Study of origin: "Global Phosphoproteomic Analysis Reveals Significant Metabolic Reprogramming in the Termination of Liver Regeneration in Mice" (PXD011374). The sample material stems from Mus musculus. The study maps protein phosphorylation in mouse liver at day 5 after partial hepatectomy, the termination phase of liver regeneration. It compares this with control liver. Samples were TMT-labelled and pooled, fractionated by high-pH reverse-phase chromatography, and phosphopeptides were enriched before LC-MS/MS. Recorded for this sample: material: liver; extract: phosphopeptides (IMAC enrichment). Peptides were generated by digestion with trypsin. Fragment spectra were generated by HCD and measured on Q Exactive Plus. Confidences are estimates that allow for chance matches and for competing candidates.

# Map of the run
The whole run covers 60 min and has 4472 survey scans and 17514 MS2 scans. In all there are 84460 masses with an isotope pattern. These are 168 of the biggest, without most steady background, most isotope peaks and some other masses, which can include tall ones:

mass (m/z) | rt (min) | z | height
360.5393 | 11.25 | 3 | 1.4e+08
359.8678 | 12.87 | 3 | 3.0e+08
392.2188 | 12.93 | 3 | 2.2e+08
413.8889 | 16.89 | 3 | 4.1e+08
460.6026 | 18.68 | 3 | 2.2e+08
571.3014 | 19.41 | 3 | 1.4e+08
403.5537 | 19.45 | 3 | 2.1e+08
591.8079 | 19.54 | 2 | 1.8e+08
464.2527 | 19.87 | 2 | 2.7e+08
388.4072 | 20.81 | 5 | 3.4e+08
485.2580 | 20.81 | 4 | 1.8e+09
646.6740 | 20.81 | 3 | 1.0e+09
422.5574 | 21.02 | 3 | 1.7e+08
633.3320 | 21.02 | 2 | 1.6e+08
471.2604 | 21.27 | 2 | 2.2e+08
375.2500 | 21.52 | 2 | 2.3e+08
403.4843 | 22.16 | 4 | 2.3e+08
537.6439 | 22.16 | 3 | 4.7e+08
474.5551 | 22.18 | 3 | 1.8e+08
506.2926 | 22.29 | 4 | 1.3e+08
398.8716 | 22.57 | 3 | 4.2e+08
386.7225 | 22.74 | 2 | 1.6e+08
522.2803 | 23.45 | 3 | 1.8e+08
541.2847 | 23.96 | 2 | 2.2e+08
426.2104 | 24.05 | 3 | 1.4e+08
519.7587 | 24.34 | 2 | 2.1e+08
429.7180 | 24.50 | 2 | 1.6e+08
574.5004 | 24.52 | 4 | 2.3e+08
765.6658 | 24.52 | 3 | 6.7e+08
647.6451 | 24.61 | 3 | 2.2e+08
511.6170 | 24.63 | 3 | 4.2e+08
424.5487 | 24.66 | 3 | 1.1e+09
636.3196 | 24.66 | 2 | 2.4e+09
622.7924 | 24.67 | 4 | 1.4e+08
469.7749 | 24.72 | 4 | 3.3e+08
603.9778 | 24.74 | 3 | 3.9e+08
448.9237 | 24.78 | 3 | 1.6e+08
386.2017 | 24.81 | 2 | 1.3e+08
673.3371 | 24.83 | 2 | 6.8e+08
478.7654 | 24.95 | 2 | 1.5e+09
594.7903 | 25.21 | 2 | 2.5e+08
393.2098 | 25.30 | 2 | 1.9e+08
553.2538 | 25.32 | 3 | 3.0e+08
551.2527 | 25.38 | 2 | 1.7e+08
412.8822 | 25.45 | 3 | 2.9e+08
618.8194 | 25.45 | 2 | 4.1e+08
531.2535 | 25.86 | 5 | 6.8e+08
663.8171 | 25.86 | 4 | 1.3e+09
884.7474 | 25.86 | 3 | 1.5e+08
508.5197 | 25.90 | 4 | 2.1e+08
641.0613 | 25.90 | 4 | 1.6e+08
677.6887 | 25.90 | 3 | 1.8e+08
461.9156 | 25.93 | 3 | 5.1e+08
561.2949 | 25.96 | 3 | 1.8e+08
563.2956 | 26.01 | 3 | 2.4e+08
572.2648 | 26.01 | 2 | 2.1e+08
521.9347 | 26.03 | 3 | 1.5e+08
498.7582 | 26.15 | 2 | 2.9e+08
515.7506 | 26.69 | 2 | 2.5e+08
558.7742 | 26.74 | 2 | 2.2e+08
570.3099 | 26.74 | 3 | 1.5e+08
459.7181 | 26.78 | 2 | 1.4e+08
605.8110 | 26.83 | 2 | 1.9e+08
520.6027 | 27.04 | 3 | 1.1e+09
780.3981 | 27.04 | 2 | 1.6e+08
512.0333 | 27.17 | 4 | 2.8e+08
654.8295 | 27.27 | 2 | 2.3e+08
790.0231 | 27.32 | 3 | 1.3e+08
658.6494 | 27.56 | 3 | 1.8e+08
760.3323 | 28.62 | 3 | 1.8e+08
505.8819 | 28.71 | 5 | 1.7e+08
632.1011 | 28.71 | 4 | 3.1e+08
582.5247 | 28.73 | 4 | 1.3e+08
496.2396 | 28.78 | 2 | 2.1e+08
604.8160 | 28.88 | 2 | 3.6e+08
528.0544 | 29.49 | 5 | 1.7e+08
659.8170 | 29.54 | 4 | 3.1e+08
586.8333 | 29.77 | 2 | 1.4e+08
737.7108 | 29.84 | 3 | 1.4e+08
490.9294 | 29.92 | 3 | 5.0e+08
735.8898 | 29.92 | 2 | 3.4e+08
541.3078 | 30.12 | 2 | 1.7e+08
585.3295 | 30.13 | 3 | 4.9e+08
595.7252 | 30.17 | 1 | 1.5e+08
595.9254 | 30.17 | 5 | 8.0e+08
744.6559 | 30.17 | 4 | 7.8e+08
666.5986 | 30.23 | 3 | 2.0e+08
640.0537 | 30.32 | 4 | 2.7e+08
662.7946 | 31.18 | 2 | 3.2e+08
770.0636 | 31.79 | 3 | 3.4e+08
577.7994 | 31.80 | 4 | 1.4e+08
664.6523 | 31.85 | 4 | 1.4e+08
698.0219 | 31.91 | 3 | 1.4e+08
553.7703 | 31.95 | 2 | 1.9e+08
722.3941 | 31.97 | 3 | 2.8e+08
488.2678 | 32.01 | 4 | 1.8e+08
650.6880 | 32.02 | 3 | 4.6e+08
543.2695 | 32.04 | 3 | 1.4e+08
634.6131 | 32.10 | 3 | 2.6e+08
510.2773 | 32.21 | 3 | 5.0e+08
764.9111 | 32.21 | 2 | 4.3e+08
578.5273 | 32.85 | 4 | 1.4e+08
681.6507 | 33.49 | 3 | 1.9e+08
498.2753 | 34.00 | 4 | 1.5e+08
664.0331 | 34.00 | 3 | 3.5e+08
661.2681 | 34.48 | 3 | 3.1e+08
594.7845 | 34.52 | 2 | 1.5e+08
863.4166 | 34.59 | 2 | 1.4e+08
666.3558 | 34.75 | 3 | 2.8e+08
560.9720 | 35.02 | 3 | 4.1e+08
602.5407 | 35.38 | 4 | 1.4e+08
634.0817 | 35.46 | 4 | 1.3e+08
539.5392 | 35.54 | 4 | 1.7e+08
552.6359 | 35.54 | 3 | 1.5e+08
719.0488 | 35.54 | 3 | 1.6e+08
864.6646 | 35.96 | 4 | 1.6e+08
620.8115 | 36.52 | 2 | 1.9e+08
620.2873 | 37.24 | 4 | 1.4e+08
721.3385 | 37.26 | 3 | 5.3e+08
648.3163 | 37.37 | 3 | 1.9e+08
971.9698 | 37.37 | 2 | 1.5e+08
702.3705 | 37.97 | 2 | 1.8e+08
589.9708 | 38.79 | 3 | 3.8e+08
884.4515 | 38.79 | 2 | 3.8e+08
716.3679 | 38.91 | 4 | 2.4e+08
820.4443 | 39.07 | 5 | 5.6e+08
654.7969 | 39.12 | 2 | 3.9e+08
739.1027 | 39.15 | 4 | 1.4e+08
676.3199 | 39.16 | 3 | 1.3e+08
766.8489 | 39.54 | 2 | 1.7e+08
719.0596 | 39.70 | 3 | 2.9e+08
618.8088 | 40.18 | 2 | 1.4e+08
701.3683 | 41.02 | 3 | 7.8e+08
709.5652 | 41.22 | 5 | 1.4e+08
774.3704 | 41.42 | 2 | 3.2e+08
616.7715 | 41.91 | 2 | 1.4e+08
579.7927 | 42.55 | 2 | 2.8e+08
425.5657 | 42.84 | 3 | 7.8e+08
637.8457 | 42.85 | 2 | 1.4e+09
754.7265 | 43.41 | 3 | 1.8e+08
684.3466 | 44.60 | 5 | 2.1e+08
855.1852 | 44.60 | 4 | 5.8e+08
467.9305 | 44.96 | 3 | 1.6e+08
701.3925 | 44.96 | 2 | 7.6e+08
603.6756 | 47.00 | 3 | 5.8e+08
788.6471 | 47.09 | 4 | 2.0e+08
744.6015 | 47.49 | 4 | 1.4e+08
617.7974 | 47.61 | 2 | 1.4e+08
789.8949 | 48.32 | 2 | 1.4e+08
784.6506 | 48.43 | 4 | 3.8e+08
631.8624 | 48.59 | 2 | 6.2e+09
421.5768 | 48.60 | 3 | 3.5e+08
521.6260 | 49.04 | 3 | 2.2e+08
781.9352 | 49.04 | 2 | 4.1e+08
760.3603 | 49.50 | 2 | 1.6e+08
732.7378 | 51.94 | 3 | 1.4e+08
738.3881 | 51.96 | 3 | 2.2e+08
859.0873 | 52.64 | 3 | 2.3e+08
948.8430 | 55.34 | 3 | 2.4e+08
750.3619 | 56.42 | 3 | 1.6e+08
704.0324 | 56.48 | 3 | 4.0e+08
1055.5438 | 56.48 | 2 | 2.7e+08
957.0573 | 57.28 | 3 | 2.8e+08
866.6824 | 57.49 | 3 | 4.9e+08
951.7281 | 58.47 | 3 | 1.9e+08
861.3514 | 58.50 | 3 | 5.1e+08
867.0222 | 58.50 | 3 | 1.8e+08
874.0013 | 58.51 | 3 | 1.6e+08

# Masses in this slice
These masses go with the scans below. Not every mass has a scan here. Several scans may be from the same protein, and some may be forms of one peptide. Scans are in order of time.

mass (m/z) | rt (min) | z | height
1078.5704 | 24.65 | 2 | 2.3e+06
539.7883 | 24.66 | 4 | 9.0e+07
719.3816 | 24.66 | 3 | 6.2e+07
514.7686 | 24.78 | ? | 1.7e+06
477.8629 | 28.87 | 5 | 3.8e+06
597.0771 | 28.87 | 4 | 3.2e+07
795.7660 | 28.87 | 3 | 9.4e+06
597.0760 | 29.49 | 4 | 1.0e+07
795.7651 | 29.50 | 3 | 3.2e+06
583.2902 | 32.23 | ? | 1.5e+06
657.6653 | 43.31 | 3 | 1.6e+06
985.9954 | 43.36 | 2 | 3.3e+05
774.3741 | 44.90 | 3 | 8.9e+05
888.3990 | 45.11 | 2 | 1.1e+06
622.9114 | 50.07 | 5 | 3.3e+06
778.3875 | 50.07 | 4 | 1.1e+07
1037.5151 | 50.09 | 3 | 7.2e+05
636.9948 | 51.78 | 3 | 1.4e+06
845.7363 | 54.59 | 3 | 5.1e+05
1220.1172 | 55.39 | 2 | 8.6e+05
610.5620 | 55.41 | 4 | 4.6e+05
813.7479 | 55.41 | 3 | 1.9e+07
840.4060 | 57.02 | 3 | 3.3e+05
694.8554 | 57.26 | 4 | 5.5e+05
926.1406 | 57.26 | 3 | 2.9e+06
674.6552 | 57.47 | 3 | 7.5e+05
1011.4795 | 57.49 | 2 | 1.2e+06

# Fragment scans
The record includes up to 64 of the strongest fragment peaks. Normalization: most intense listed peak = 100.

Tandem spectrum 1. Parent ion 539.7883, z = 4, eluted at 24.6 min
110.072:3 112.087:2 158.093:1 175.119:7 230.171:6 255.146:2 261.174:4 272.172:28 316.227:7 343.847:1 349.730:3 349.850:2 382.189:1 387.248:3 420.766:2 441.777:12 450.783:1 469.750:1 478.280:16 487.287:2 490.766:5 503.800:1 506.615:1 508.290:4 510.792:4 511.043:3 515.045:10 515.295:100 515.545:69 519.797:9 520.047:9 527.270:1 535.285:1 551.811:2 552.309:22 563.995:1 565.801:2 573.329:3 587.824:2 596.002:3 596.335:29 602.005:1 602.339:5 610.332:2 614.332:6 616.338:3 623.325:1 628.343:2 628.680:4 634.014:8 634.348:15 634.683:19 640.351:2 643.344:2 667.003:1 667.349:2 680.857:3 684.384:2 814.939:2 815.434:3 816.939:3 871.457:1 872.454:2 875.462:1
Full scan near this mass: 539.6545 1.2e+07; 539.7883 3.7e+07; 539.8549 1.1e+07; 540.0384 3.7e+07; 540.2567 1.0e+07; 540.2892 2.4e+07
Sequence: (tmt)-GK(tmt)EASGDAGEK(tmt)S(ph)PR (99%)
Identified fragments: precursor-H3PO4^4 at 515.30 | precursor-H3PO4^4 isotope at 515.55 | y2 at 272.17 | b7^2 at 552.31 | y7-H3PO4^2 at 478.28 | y1 at 175.12 | tag ion at 230.17 | b11^3 at 573.33 | b9^2 at 616.34 | b3^2 at 387.25 | y4-H3PO4^2 at 349.73 | b10^2 at 680.86 | b8^2 at 587.82 | y11-H3PO4^2 at 643.34 | imm R-NH3 at 112.09 | y2-NH3 at 255.15 | y7^2 at 527.27 | precursor-H2O^4 at 535.29 | y1-NH3 at 158.09

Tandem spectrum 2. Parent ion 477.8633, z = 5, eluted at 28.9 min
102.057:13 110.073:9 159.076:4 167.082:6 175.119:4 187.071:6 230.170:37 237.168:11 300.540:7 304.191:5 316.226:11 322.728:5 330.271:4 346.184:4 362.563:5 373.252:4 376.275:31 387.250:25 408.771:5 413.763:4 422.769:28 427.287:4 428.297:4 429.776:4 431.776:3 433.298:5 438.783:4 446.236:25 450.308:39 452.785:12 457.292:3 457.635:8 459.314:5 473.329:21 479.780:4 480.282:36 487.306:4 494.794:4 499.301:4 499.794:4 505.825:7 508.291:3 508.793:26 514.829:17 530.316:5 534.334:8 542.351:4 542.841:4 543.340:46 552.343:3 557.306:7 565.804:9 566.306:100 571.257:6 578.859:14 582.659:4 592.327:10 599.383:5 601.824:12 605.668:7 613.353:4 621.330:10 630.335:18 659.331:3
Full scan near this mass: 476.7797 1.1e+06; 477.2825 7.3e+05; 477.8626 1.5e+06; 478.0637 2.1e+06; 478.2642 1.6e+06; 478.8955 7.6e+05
Sequence: (tmt)-GK(tmt)EAN(deam)GDAGEK(tmt)S(ph)PK(tmt) (90%)
Identified fragments: b7^2 at 566.31 | y6-H3PO4^2 at 543.34 | y4-H3PO4^2 at 450.31 | tag ion at 230.17 | b5^2 at 480.28 | y1 at 376.28 | b4^2 at 422.77 | b6^2 at 508.79 | b3^2 at 387.25 | y2 at 473.33 | b9^2 at 630.34 | y5-H3PO4^2 at 514.83 | y7-H3PO4^2 at 578.86 | imm E at 102.06 | b8^2 at 601.82 | y2^2 at 237.17 | y6^2 at 592.33 | b9-H2O^2 at 621.33 | b7-H2O^2 at 557.31 | internal AN(deam) at 187.07 | b2^2 at 322.73 | internal K(tmt)E-CO at 459.31 | y4^2 at 499.30 | internal K(tmt)E at 487.31 | internal AN(deam)-CO at 159.08 | y3-H3PO4 at 542.35 | b11^3 at 582.66 | b4-H2O^2 at 413.76

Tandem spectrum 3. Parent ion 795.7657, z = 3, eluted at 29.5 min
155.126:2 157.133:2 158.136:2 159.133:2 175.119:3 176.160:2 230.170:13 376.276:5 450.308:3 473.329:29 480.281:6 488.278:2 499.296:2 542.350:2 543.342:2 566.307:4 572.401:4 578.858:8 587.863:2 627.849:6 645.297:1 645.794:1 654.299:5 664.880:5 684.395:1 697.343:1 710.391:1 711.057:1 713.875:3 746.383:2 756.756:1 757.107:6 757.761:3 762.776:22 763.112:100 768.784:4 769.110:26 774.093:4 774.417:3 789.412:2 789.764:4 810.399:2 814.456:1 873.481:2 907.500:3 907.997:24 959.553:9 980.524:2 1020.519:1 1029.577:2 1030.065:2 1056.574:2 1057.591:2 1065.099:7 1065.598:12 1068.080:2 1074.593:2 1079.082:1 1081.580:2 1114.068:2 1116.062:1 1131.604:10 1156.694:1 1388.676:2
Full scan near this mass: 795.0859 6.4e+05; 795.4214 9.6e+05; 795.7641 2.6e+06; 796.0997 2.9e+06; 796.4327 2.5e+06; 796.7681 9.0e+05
Same neutral mass as scan 2, in a different charge state. Recurring here: that scan's b5^2, b7^2, y1, y2 and y4^2.
Sequence: (tmt)-GK(tmt)EAN(deam)GDAGEK(tmt)S(ph)PK(tmt) (90%)
Identified fragments: precursor-H3PO4^3 at 763.11 | y2 at 473.33 | b12-H3PO4^2 at 908.00 | tag ion at 230.17 | b7 at 1131.60 | b5 at 959.55 | y7-H3PO4^2 at 578.86 | y7^2 at 627.85 | b5^2 at 480.28 | y9-H3PO4^2 at 664.88 | y1 at 376.28 | precursor-H2O^3 at 789.76 | b7^2 at 566.31 | y9^2 at 713.88 | y4-H3PO4^2 at 450.31 | y3-H3PO4 at 542.35 | b11^2 at 873.48 | y4^2 at 499.30 | y6-H3PO4^2 at 543.34

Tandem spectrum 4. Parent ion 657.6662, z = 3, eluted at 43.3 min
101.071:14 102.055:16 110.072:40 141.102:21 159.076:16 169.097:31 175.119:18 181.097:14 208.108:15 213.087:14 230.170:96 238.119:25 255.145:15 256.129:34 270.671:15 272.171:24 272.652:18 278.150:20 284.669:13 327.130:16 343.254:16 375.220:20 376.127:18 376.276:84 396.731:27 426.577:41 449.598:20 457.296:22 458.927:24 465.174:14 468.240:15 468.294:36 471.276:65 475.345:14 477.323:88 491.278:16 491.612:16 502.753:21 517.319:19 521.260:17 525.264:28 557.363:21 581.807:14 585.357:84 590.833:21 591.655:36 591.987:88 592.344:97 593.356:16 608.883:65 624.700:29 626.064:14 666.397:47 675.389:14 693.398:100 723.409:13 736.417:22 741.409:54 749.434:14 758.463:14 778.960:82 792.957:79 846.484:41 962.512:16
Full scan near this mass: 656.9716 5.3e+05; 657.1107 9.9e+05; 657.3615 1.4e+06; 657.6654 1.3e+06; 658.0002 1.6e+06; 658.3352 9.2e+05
Sequence: (tmt)-LNQSS(ph)PDNLTDTK(tmt) (65%); alternatively (tmt)-LNQS(ph)SPDNLTDTK(tmt) (35%)
Identified fragments under the best match: y4 at 693.40 | y3 at 592.34 | tag ion at 230.17 | y2 at 477.32 | y1 at 376.28 | b3 at 585.36 | b5-H3PO4 at 741.41 | b2 at 457.30 | a3 at 557.36 | internal PDN at 327.13 | b1 at 343.25 | imm Q at 101.07 | y4-H2O at 675.39

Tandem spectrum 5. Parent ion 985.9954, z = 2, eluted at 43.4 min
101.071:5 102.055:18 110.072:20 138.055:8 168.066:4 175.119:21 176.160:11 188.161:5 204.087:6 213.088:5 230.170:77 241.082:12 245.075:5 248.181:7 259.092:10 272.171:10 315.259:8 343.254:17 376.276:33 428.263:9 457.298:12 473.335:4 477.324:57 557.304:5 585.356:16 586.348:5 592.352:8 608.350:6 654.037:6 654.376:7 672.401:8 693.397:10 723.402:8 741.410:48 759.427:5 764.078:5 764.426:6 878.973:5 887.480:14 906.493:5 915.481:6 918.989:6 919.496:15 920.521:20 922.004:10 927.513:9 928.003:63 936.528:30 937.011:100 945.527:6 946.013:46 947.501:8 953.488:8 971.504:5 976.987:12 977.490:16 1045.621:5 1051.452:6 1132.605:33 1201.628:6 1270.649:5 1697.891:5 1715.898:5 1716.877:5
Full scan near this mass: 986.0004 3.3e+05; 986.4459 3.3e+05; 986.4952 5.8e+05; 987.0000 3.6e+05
Sequence: (tmt)-LNQSS(ph)PDNLTDTK(tmt) (95%)
Identified fragments: precursor-H3PO4^2 at 937.01 | tag ion at 230.17 | y2 at 477.32 | b5-H3PO4 at 741.41 | y8 at 1132.61 | y1 at 376.28 | y6 at 920.52 | b1 at 343.25 | precursor-NH3^2 at 977.49 | b3 at 585.36 | b2 at 457.30 | precursor-H2O^2 at 976.99 | y4 at 693.40 | y3 at 592.35 | a1 at 315.26 | b7-H3PO4 at 953.49 | b4-H2O at 654.38 | y9-H3PO4 at 1201.63 | imm Q at 101.07 | internal PD at 213.09

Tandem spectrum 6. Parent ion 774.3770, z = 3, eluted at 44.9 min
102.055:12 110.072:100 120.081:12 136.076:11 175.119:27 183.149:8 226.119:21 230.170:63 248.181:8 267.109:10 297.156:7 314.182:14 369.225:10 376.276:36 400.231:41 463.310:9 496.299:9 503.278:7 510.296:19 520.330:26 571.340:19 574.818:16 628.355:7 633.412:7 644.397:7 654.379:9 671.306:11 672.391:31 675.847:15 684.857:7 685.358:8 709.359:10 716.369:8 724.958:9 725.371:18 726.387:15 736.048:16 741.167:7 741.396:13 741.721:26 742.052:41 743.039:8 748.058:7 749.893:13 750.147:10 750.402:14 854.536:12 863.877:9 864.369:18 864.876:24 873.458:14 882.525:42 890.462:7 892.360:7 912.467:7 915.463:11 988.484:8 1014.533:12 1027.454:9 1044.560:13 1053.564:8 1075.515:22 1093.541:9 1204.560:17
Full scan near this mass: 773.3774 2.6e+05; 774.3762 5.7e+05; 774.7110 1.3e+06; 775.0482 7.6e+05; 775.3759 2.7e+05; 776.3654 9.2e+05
Sequence: (tmt)-GGLNTPLHESDFSGVT(ph)PQR (75%); alternatively (tmt)-GGLNTPLHESDFS(ph)GVTPQR (20%)
Identified fragments under the best match: imm H at 110.07 | tag ion at 230.17 | b7 at 882.53 | precursor-H3PO4^3 isotope at 742.05 | y3 at 400.23 | b5 at 672.39 | y1 at 175.12 | precursor-H3PO4^3 at 741.72 | y10-H3PO4 at 1075.52 | internal PQ at 226.12 | b8^2 at 510.30 | b4 at 571.34 | y11-H3PO4 at 1204.56 | b9^2 at 574.82 | b11^2 at 675.85 | y7-H3PO4 at 726.39 | y8-H3PO4 at 873.46 | imm F at 120.08 | a7 at 854.54 | imm E at 102.06 | internal HE at 267.11 | b5-H2O at 654.38 | y9-H3PO4 at 988.48 | b16-H3PO4^2 at 912.47 | a5 at 644.40

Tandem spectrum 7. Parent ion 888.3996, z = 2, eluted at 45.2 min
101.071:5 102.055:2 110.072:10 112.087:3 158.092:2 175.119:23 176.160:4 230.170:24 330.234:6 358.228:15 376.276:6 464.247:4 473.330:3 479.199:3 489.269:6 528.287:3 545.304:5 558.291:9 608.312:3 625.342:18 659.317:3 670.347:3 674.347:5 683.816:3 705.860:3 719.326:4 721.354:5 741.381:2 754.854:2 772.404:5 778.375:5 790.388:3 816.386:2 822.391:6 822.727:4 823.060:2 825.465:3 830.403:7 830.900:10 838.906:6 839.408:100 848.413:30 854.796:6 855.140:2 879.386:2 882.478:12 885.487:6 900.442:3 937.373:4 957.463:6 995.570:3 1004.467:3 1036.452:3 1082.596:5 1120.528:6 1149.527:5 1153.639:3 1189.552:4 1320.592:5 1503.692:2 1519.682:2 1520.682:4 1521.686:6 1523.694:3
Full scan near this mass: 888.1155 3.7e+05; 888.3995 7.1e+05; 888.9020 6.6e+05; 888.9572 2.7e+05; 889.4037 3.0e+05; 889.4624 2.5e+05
Sequence: (tmt)-QMS(ph)YGPEEQLER (99%)
Identified fragments: precursor-H3PO4^2 at 839.41 | tag ion at 230.17 | y1 at 175.12 | b1 at 358.23 | b3-H3PO4 at 558.29 | b2 at 489.27 | y9 at 1120.53 | y8 at 957.46 | a1 at 330.23 | b4-H3PO4 at 721.35 | y4 at 545.30 | y11-H3PO4 at 1320.59 | imm Q at 101.07 | b5-H3PO4 at 778.38 | y5 at 674.35 | y10-H3PO4 at 1189.55 | imm R-NH3 at 112.09 | y7 at 900.44 | b7-H3PO4 at 1004.47 | imm E at 102.06 | precursor-H2O^2 at 879.39 | y1-NH3 at 158.09 | b11-H3PO4 at 1503.69

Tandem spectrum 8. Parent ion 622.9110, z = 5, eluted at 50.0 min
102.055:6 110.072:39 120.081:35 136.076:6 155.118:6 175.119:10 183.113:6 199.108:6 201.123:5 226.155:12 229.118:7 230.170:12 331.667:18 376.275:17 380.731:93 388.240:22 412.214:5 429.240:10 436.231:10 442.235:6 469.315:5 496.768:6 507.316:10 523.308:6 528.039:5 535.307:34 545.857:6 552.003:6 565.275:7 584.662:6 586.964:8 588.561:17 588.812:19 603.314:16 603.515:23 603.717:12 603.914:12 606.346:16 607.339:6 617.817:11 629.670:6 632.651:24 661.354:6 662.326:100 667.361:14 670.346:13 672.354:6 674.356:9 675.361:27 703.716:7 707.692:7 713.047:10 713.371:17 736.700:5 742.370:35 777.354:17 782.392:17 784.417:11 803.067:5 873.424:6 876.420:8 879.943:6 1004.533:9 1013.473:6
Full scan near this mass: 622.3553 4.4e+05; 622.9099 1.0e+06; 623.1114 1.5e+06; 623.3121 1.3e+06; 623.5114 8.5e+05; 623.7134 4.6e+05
Sequence: (tmt)-GTFAS(ph)LSELHC(cam)DK(tmt)LHVDPENFR (65%); alternatively (tmt)-GTFASLS(ph)ELHC(cam)DK(tmt)LHVDPENFR (30%)
Identified fragments under the best match: y5 at 662.33 | imm H at 110.07 | imm F at 120.08 | y16^3 at 742.37 | b3 at 535.31 | b5-H3PO4 at 675.36 | y13^3 at 632.65 | precursor-H3PO4^5 isotope at 603.52 | b2 at 388.24 | y5^2 at 331.67 | y6 at 777.35 | precursor-H3PO4^5 at 603.31 | b4 at 606.35 | y14^3 at 670.35 | tag ion at 230.17 | precursor-H3PO4^5 2nd isotope at 603.72 | precursor-H3PO4^5 3rd isotope at 603.91 | y3 at 436.23 | y1 at 175.12 | a3 at 507.32 | b8-H3PO4 at 1004.53 | y12^3 at 586.96 | y7 at 876.42 | y4 at 565.28 | imm E at 102.06 | y8 at 1013.47 | y12^2 at 879.94 | internal LS-H2O at 183.11 | internal LS at 201.12

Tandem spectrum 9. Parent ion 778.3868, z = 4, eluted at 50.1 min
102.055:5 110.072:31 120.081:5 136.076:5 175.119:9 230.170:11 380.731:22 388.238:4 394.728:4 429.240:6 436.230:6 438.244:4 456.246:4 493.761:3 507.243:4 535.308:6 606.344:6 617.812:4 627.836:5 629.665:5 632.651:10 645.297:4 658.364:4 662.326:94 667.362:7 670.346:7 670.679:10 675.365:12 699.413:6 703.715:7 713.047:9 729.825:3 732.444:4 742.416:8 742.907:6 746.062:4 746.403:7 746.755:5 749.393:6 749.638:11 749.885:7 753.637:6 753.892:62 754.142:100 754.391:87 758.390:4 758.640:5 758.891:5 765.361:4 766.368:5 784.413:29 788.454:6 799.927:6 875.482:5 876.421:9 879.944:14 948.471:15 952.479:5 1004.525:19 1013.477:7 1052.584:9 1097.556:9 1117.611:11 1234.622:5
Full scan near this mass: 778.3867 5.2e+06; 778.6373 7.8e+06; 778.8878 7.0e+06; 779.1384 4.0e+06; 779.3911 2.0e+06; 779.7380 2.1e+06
Sequence: (tmt)-GTFAS(ph)LSELHC(cam)DK(tmt)LHVDPENFR (90%); alternatively (tmt)-GTFASLS(ph)ELHC(cam)DK(tmt)LHVDPENFR (5%)
Identified fragments under the best match: precursor-H3PO4^4 isotope at 754.14 | y5 at 662.33 | precursor-H3PO4^4 2nd isotope at 754.39 | precursor-H3PO4^4 at 753.89 | imm H at 110.07 | b8-H3PO4 at 1004.53 | y13^2 at 948.47 | y12^2 at 879.94 | b5-H3PO4 at 675.37 | b9-H3PO4 at 1117.61 | tag ion at 230.17 | y13^3 at 632.65 | y14^3 isotope at 670.68 | y1 at 175.12 | y7 at 876.42 | y10^2 at 742.42 | y8 at 1013.48 | internal C(cam)DK(tmt)L at 746.40 | y14^3 at 670.35 | y3 at 436.23 | y11^2 at 799.93 | b3 at 535.31 | b6-H3PO4 at 788.45 | b4 at 606.34 | b7-H3PO4 at 875.48 | imm E at 102.06 | b10-H3PO4^2 at 627.84 | imm F at 120.08 | b12-H3PO4^2 at 765.36 | y8^2 at 507.24 | y5-NH3 at 645.30 | b2 at 388.24

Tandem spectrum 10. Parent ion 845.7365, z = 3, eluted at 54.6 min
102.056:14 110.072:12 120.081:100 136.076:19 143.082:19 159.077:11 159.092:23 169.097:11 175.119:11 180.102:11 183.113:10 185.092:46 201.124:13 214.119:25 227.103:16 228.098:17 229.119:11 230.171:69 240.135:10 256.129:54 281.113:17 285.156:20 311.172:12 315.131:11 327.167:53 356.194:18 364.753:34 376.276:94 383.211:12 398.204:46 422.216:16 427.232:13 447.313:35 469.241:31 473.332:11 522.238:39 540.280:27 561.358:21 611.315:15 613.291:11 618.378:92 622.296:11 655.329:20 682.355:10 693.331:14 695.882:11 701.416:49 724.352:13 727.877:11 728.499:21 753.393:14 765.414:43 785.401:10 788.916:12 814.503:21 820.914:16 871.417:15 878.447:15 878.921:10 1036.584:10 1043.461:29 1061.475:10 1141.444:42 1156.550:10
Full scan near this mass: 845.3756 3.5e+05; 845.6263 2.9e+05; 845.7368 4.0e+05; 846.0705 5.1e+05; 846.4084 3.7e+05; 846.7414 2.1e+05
Sequence: (tmt)-YFDS(ph)FGDLSSASAIM(ox)GNAK(tmt) (99%)
Identified fragments: imm F at 120.08 | y1 at 376.28 | y4 at 618.38 | tag ion at 230.17 | y5-CH4SO at 701.42 | y5 at 765.41 | b7 at 1141.44 | y2 at 447.31 | b7-H3PO4 at 1043.46 | y6-CH4SO at 814.50 | y3 at 561.36 | b3 at 655.33 | imm Y at 136.08 | b5-H3PO4 at 871.42 | b4-H3PO4 at 724.35 | y5^2 at 383.21 | b8-H3PO4 at 1156.55

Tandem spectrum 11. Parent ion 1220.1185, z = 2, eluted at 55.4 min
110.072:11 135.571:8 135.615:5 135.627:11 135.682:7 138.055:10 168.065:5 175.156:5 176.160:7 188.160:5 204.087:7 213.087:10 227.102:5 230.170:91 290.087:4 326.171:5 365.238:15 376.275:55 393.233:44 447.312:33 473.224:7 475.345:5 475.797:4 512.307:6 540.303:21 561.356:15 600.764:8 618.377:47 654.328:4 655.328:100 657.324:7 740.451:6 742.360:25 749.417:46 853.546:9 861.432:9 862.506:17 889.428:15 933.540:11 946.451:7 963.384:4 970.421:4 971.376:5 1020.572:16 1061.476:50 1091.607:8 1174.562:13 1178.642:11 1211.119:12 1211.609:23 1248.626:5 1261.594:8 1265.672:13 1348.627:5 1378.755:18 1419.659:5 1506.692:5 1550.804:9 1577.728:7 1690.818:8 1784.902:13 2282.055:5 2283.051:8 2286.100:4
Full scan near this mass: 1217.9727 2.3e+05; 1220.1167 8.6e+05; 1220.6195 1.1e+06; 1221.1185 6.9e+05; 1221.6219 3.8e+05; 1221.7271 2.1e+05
Against scan 10, the neutral mass is about 95.97 Da lighter. Recurring here: that scan's b3, y1, y2, y3 and y4.
Sequence: (tmt)-YFDSFGDLSSASAIMGNAK(tmt) (99%)
Identified fragments: b3 at 655.33 | tag ion at 230.17 | y1 at 376.28 | b7 at 1061.48 | y4 at 618.38 | y5 at 749.42 | b1 at 393.23 | y2 at 447.31 | b4 at 742.36 | precursor-NH3^2 at 1211.61 | b2 at 540.30 | y12 at 1378.76 | y6 at 862.51 | y8 at 1020.57 | b5 at 889.43 | a1 at 365.24 | y3 at 561.36 | y11 at 1265.67 | y16 at 1784.90 | b8 at 1174.56 | precursor-H2O^2 at 1211.12 | y7 at 933.54 | y10 at 1178.64 | y14 at 1550.80 | a5 at 861.43 | b9 at 1261.59 | y9 at 1091.61 | b14 at 1690.82 | b6 at 946.45 | b13 at 1577.73 | a2 at 512.31 | b12 at 1506.69 | b11 at 1419.66 | b10 at 1348.63

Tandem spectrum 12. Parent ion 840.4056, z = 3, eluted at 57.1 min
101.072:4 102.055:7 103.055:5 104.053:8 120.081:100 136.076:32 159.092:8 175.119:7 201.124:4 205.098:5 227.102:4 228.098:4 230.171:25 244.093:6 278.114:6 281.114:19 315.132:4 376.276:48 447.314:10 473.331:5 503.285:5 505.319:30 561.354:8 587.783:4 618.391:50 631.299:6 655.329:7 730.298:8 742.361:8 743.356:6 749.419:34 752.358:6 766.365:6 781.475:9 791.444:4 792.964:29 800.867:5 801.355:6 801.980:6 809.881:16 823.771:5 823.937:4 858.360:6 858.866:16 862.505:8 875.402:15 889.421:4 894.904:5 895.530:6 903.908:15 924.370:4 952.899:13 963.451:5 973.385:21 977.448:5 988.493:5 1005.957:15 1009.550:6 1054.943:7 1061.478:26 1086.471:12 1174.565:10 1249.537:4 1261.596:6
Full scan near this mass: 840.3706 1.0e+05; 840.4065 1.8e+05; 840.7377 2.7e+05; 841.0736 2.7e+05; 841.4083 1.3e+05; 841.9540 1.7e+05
Against scan 10, this peptide measures about 15.99 Da lighter. Shared peaks include scan 10's b3, y1, y2 and y3. Moved by the same mass: scan 10's y5 to 749.42.
Sequence: (tmt)-YFDSFGDLSSAS(ph)AIMGNAK(tmt) (60%); alternatively (tmt)-YFDSFGDLSS(ph)ASAIMGNAK(tmt) (35%)
Identified fragments under the best match: imm F at 120.08 | y1 at 376.28 | y5 at 749.42 | imm Y at 136.08 | b7 at 1061.48 | tag ion at 230.17 | y2 at 447.31 | b8 at 1174.57 | y3 at 561.35 | b4 at 742.36 | imm M at 104.05 | y6 at 862.51 | b3 at 655.33 | b9 at 1261.60

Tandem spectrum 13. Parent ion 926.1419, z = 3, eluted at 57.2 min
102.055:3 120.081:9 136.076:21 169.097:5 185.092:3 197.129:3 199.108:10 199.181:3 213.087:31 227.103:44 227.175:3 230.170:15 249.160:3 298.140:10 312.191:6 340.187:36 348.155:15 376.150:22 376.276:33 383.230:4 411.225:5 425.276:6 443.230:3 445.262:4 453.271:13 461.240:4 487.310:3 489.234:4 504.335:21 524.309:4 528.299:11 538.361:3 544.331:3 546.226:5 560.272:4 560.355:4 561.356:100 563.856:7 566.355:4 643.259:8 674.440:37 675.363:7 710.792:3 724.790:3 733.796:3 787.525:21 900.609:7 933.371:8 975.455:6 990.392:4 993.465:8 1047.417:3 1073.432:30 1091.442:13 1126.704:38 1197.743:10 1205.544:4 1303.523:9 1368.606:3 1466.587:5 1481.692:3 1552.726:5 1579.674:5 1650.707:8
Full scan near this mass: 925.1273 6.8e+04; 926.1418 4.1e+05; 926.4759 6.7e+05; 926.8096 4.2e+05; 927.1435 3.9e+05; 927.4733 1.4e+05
Sequence: (tmt)-TNT(ph)FC(cam)GTPDYIAPEILLGQK(tmt) (98%)
Identified fragments: y3 at 561.36 | internal PE at 227.10 | y8 at 1126.70 | y4 at 674.44 | internal PEI at 340.19 | y1 at 376.28 | internal PD at 213.09 | b7-H2O at 1073.43 | internal PDY at 376.15 | y2 at 504.34 | y5 at 787.53 | imm Y at 136.08 | tag ion at 230.17 | b7 at 1091.44 | internal PEIL at 453.27 | b3-H3PO4 at 528.30 | y9 at 1197.74 | internal APE at 298.14 | internal TP at 199.11 | b9 at 1303.52 | imm F at 120.08 | b12 at 1650.71 | b7-H3PO4 at 993.47 | b5 at 933.37 | b4-H3PO4 at 675.36 | y6 at 900.61 | y8^2 at 563.86 | b12-H3PO4 at 1552.73 | b11 at 1579.67 | b10 at 1466.59 | internal IAPE at 411.23 | internal AP at 169.10 | internal PDYIA at 560.27 | internal PDYI at 489.23 | b9-H3PO4 at 1205.54 | b2 at 445.26 | b6 at 990.39 | internal PEILL at 566.36 | y2-NH3 at 487.31 | internal IL at 227.18 | y3-NH3 at 544.33 | b11-H3PO4 at 1481.69 | internal PD-CO at 185.09 | imm E at 102.06 | b10-H3PO4 at 1368.61 | internal IL-CO at 199.18

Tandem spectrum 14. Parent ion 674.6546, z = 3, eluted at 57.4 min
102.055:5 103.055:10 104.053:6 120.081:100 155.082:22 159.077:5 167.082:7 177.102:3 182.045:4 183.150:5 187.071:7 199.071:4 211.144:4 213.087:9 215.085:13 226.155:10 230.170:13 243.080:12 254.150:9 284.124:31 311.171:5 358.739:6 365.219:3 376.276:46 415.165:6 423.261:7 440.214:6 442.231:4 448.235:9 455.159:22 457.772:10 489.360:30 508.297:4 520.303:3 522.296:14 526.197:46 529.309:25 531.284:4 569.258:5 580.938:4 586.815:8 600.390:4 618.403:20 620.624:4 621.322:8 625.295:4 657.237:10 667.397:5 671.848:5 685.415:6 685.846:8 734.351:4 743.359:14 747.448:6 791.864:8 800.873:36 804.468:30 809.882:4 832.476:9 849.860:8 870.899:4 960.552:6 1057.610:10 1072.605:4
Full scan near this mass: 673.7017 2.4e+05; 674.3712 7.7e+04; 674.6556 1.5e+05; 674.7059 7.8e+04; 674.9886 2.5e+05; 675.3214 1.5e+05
Sequence: (ac)-S(ph)MPDAMPLPGVGEELK(tmt) (99%)
Identified fragments: b5-H3PO4 at 526.20 | y1 at 376.28 | internal PDA at 284.12 | y2 at 489.36 | y5 at 804.47 | y8^2 at 529.31 | b4-H3PO4 at 455.16 | y3 at 618.40 | tag ion at 230.17 | b2-H3PO4 at 243.08 | y8 at 1057.61 | b6-H3PO4 at 657.24 | internal PGV at 254.15 | y4 at 747.45 | internal MPDA at 415.17 | imm M at 104.05 | y7 at 960.55 | internal PGVGE at 440.21 | internal PGVGEE at 569.26 | internal PGVG at 311.17 | imm E at 102.06 | y3-H2O at 600.39 | y8-H2O^2 at 520.30 | y4-H2O^2 at 365.22

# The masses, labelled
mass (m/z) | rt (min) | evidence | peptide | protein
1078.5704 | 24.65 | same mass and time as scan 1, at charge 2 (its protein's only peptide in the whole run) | (tmt)-GK(tmt)EASGDAGEK(tmt)S(ph)PR | Ddx21 (rests on one peptide)
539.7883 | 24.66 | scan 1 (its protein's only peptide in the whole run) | (tmt)-GK(tmt)EASGDAGEK(tmt)S(ph)PR | Ddx21 (rests on one peptide)
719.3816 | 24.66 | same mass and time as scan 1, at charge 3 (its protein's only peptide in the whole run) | (tmt)-GK(tmt)EASGDAGEK(tmt)S(ph)PR | Ddx21 (rests on one peptide)
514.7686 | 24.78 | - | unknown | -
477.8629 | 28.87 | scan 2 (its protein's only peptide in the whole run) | (tmt)-GK(tmt)EAN(deam)GDAGEK(tmt)S(ph)PK(tmt) | Ddx21 (rests on one peptide)
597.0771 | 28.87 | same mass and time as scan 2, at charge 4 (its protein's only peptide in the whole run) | (tmt)-GK(tmt)EAN(deam)GDAGEK(tmt)S(ph)PK(tmt) | Ddx21 (rests on one peptide)
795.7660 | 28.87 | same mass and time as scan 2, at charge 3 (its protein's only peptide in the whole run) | (tmt)-GK(tmt)EAN(deam)GDAGEK(tmt)S(ph)PK(tmt) | Ddx21 (rests on one peptide)
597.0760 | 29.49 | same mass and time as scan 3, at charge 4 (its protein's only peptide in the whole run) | (tmt)-GK(tmt)EAN(deam)GDAGEK(tmt)S(ph)PK(tmt) | Ddx21 (rests on one peptide)
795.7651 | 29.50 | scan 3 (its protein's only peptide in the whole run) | (tmt)-GK(tmt)EAN(deam)GDAGEK(tmt)S(ph)PK(tmt) | Ddx21 (rests on one peptide)
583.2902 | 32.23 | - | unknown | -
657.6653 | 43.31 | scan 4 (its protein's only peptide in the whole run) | (tmt)-LNQSS(ph)PDNLTDTK(tmt) (site uncertain) | Camsap2 (rests on one peptide)
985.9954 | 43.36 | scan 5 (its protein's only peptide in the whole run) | (tmt)-LNQSS(ph)PDNLTDTK(tmt) | Camsap2 (rests on one peptide)
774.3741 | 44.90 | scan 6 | (tmt)-GGLNTPLHESDFSGVT(ph)PQR (site uncertain) | Cdc5l
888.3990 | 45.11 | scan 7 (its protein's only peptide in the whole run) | (tmt)-QMS(ph)YGPEEQLER | Pnpla7 (rests on one peptide)
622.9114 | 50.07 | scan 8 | (tmt)-GTFAS(ph)LSELHC(cam)DK(tmt)LHVDPENFR (site uncertain) | Hbb-b1 (or a close relative)
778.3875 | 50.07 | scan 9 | (tmt)-GTFAS(ph)LSELHC(cam)DK(tmt)LHVDPENFR (site uncertain) | Hbb-b1 (or a close relative)
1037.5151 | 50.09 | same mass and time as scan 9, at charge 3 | (tmt)-GTFAS(ph)LSELHC(cam)DK(tmt)LHVDPENFR (site uncertain) | Hbb-b1 (or a close relative)
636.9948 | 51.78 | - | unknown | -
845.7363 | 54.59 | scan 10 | (tmt)-YFDS(ph)FGDLSSASAIM(ox)GNAK(tmt) | Hbb-b1 (or a close relative)
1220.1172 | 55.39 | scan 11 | (tmt)-YFDSFGDLSSASAIMGNAK(tmt) | Hbb-b1 (or a close relative)
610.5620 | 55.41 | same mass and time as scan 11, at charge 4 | (tmt)-YFDSFGDLSSASAIMGNAK(tmt) | Hbb-b1 (or a close relative)
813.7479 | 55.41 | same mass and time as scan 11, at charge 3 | (tmt)-YFDSFGDLSSASAIMGNAK(tmt) | Hbb-b1 (or a close relative)
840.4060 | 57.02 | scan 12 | (tmt)-YFDSFGDLSSAS(ph)AIMGNAK(tmt) (site uncertain) | Hbb-b1 (or a close relative)
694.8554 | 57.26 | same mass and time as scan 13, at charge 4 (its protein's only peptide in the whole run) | (tmt)-TNT(ph)FC(cam)GTPDYIAPEILLGQK(tmt) | Prkcq (rests on one peptide)
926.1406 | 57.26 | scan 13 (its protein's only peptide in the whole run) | (tmt)-TNT(ph)FC(cam)GTPDYIAPEILLGQK(tmt) | Prkcq (rests on one peptide)
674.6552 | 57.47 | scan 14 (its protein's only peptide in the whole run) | (ac)-S(ph)MPDAMPLPGVGEELK(tmt) | Ahcyl1 (rests on one peptide)
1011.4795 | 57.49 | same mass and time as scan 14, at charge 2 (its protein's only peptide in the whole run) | (ac)-S(ph)MPDAMPLPGVGEELK(tmt) | Ahcyl1 (rests on one peptide)

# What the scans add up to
- Scans 1, 2 and 3: 2 peptides of Nucleolar RNA helicase 2 (Ddx21, Q9JIK5). These scans cover residues 133-146 and 207-220 of its 851 residues.
- Scans 8, 9, 10, 11 and 12: 2 peptides of Hemoglobin subunit beta-1 (Hbb-b1, P02088). These scans cover residues 42-60 and 84-105 of its 147 residues. 1 of the peptides could also come from a close relative.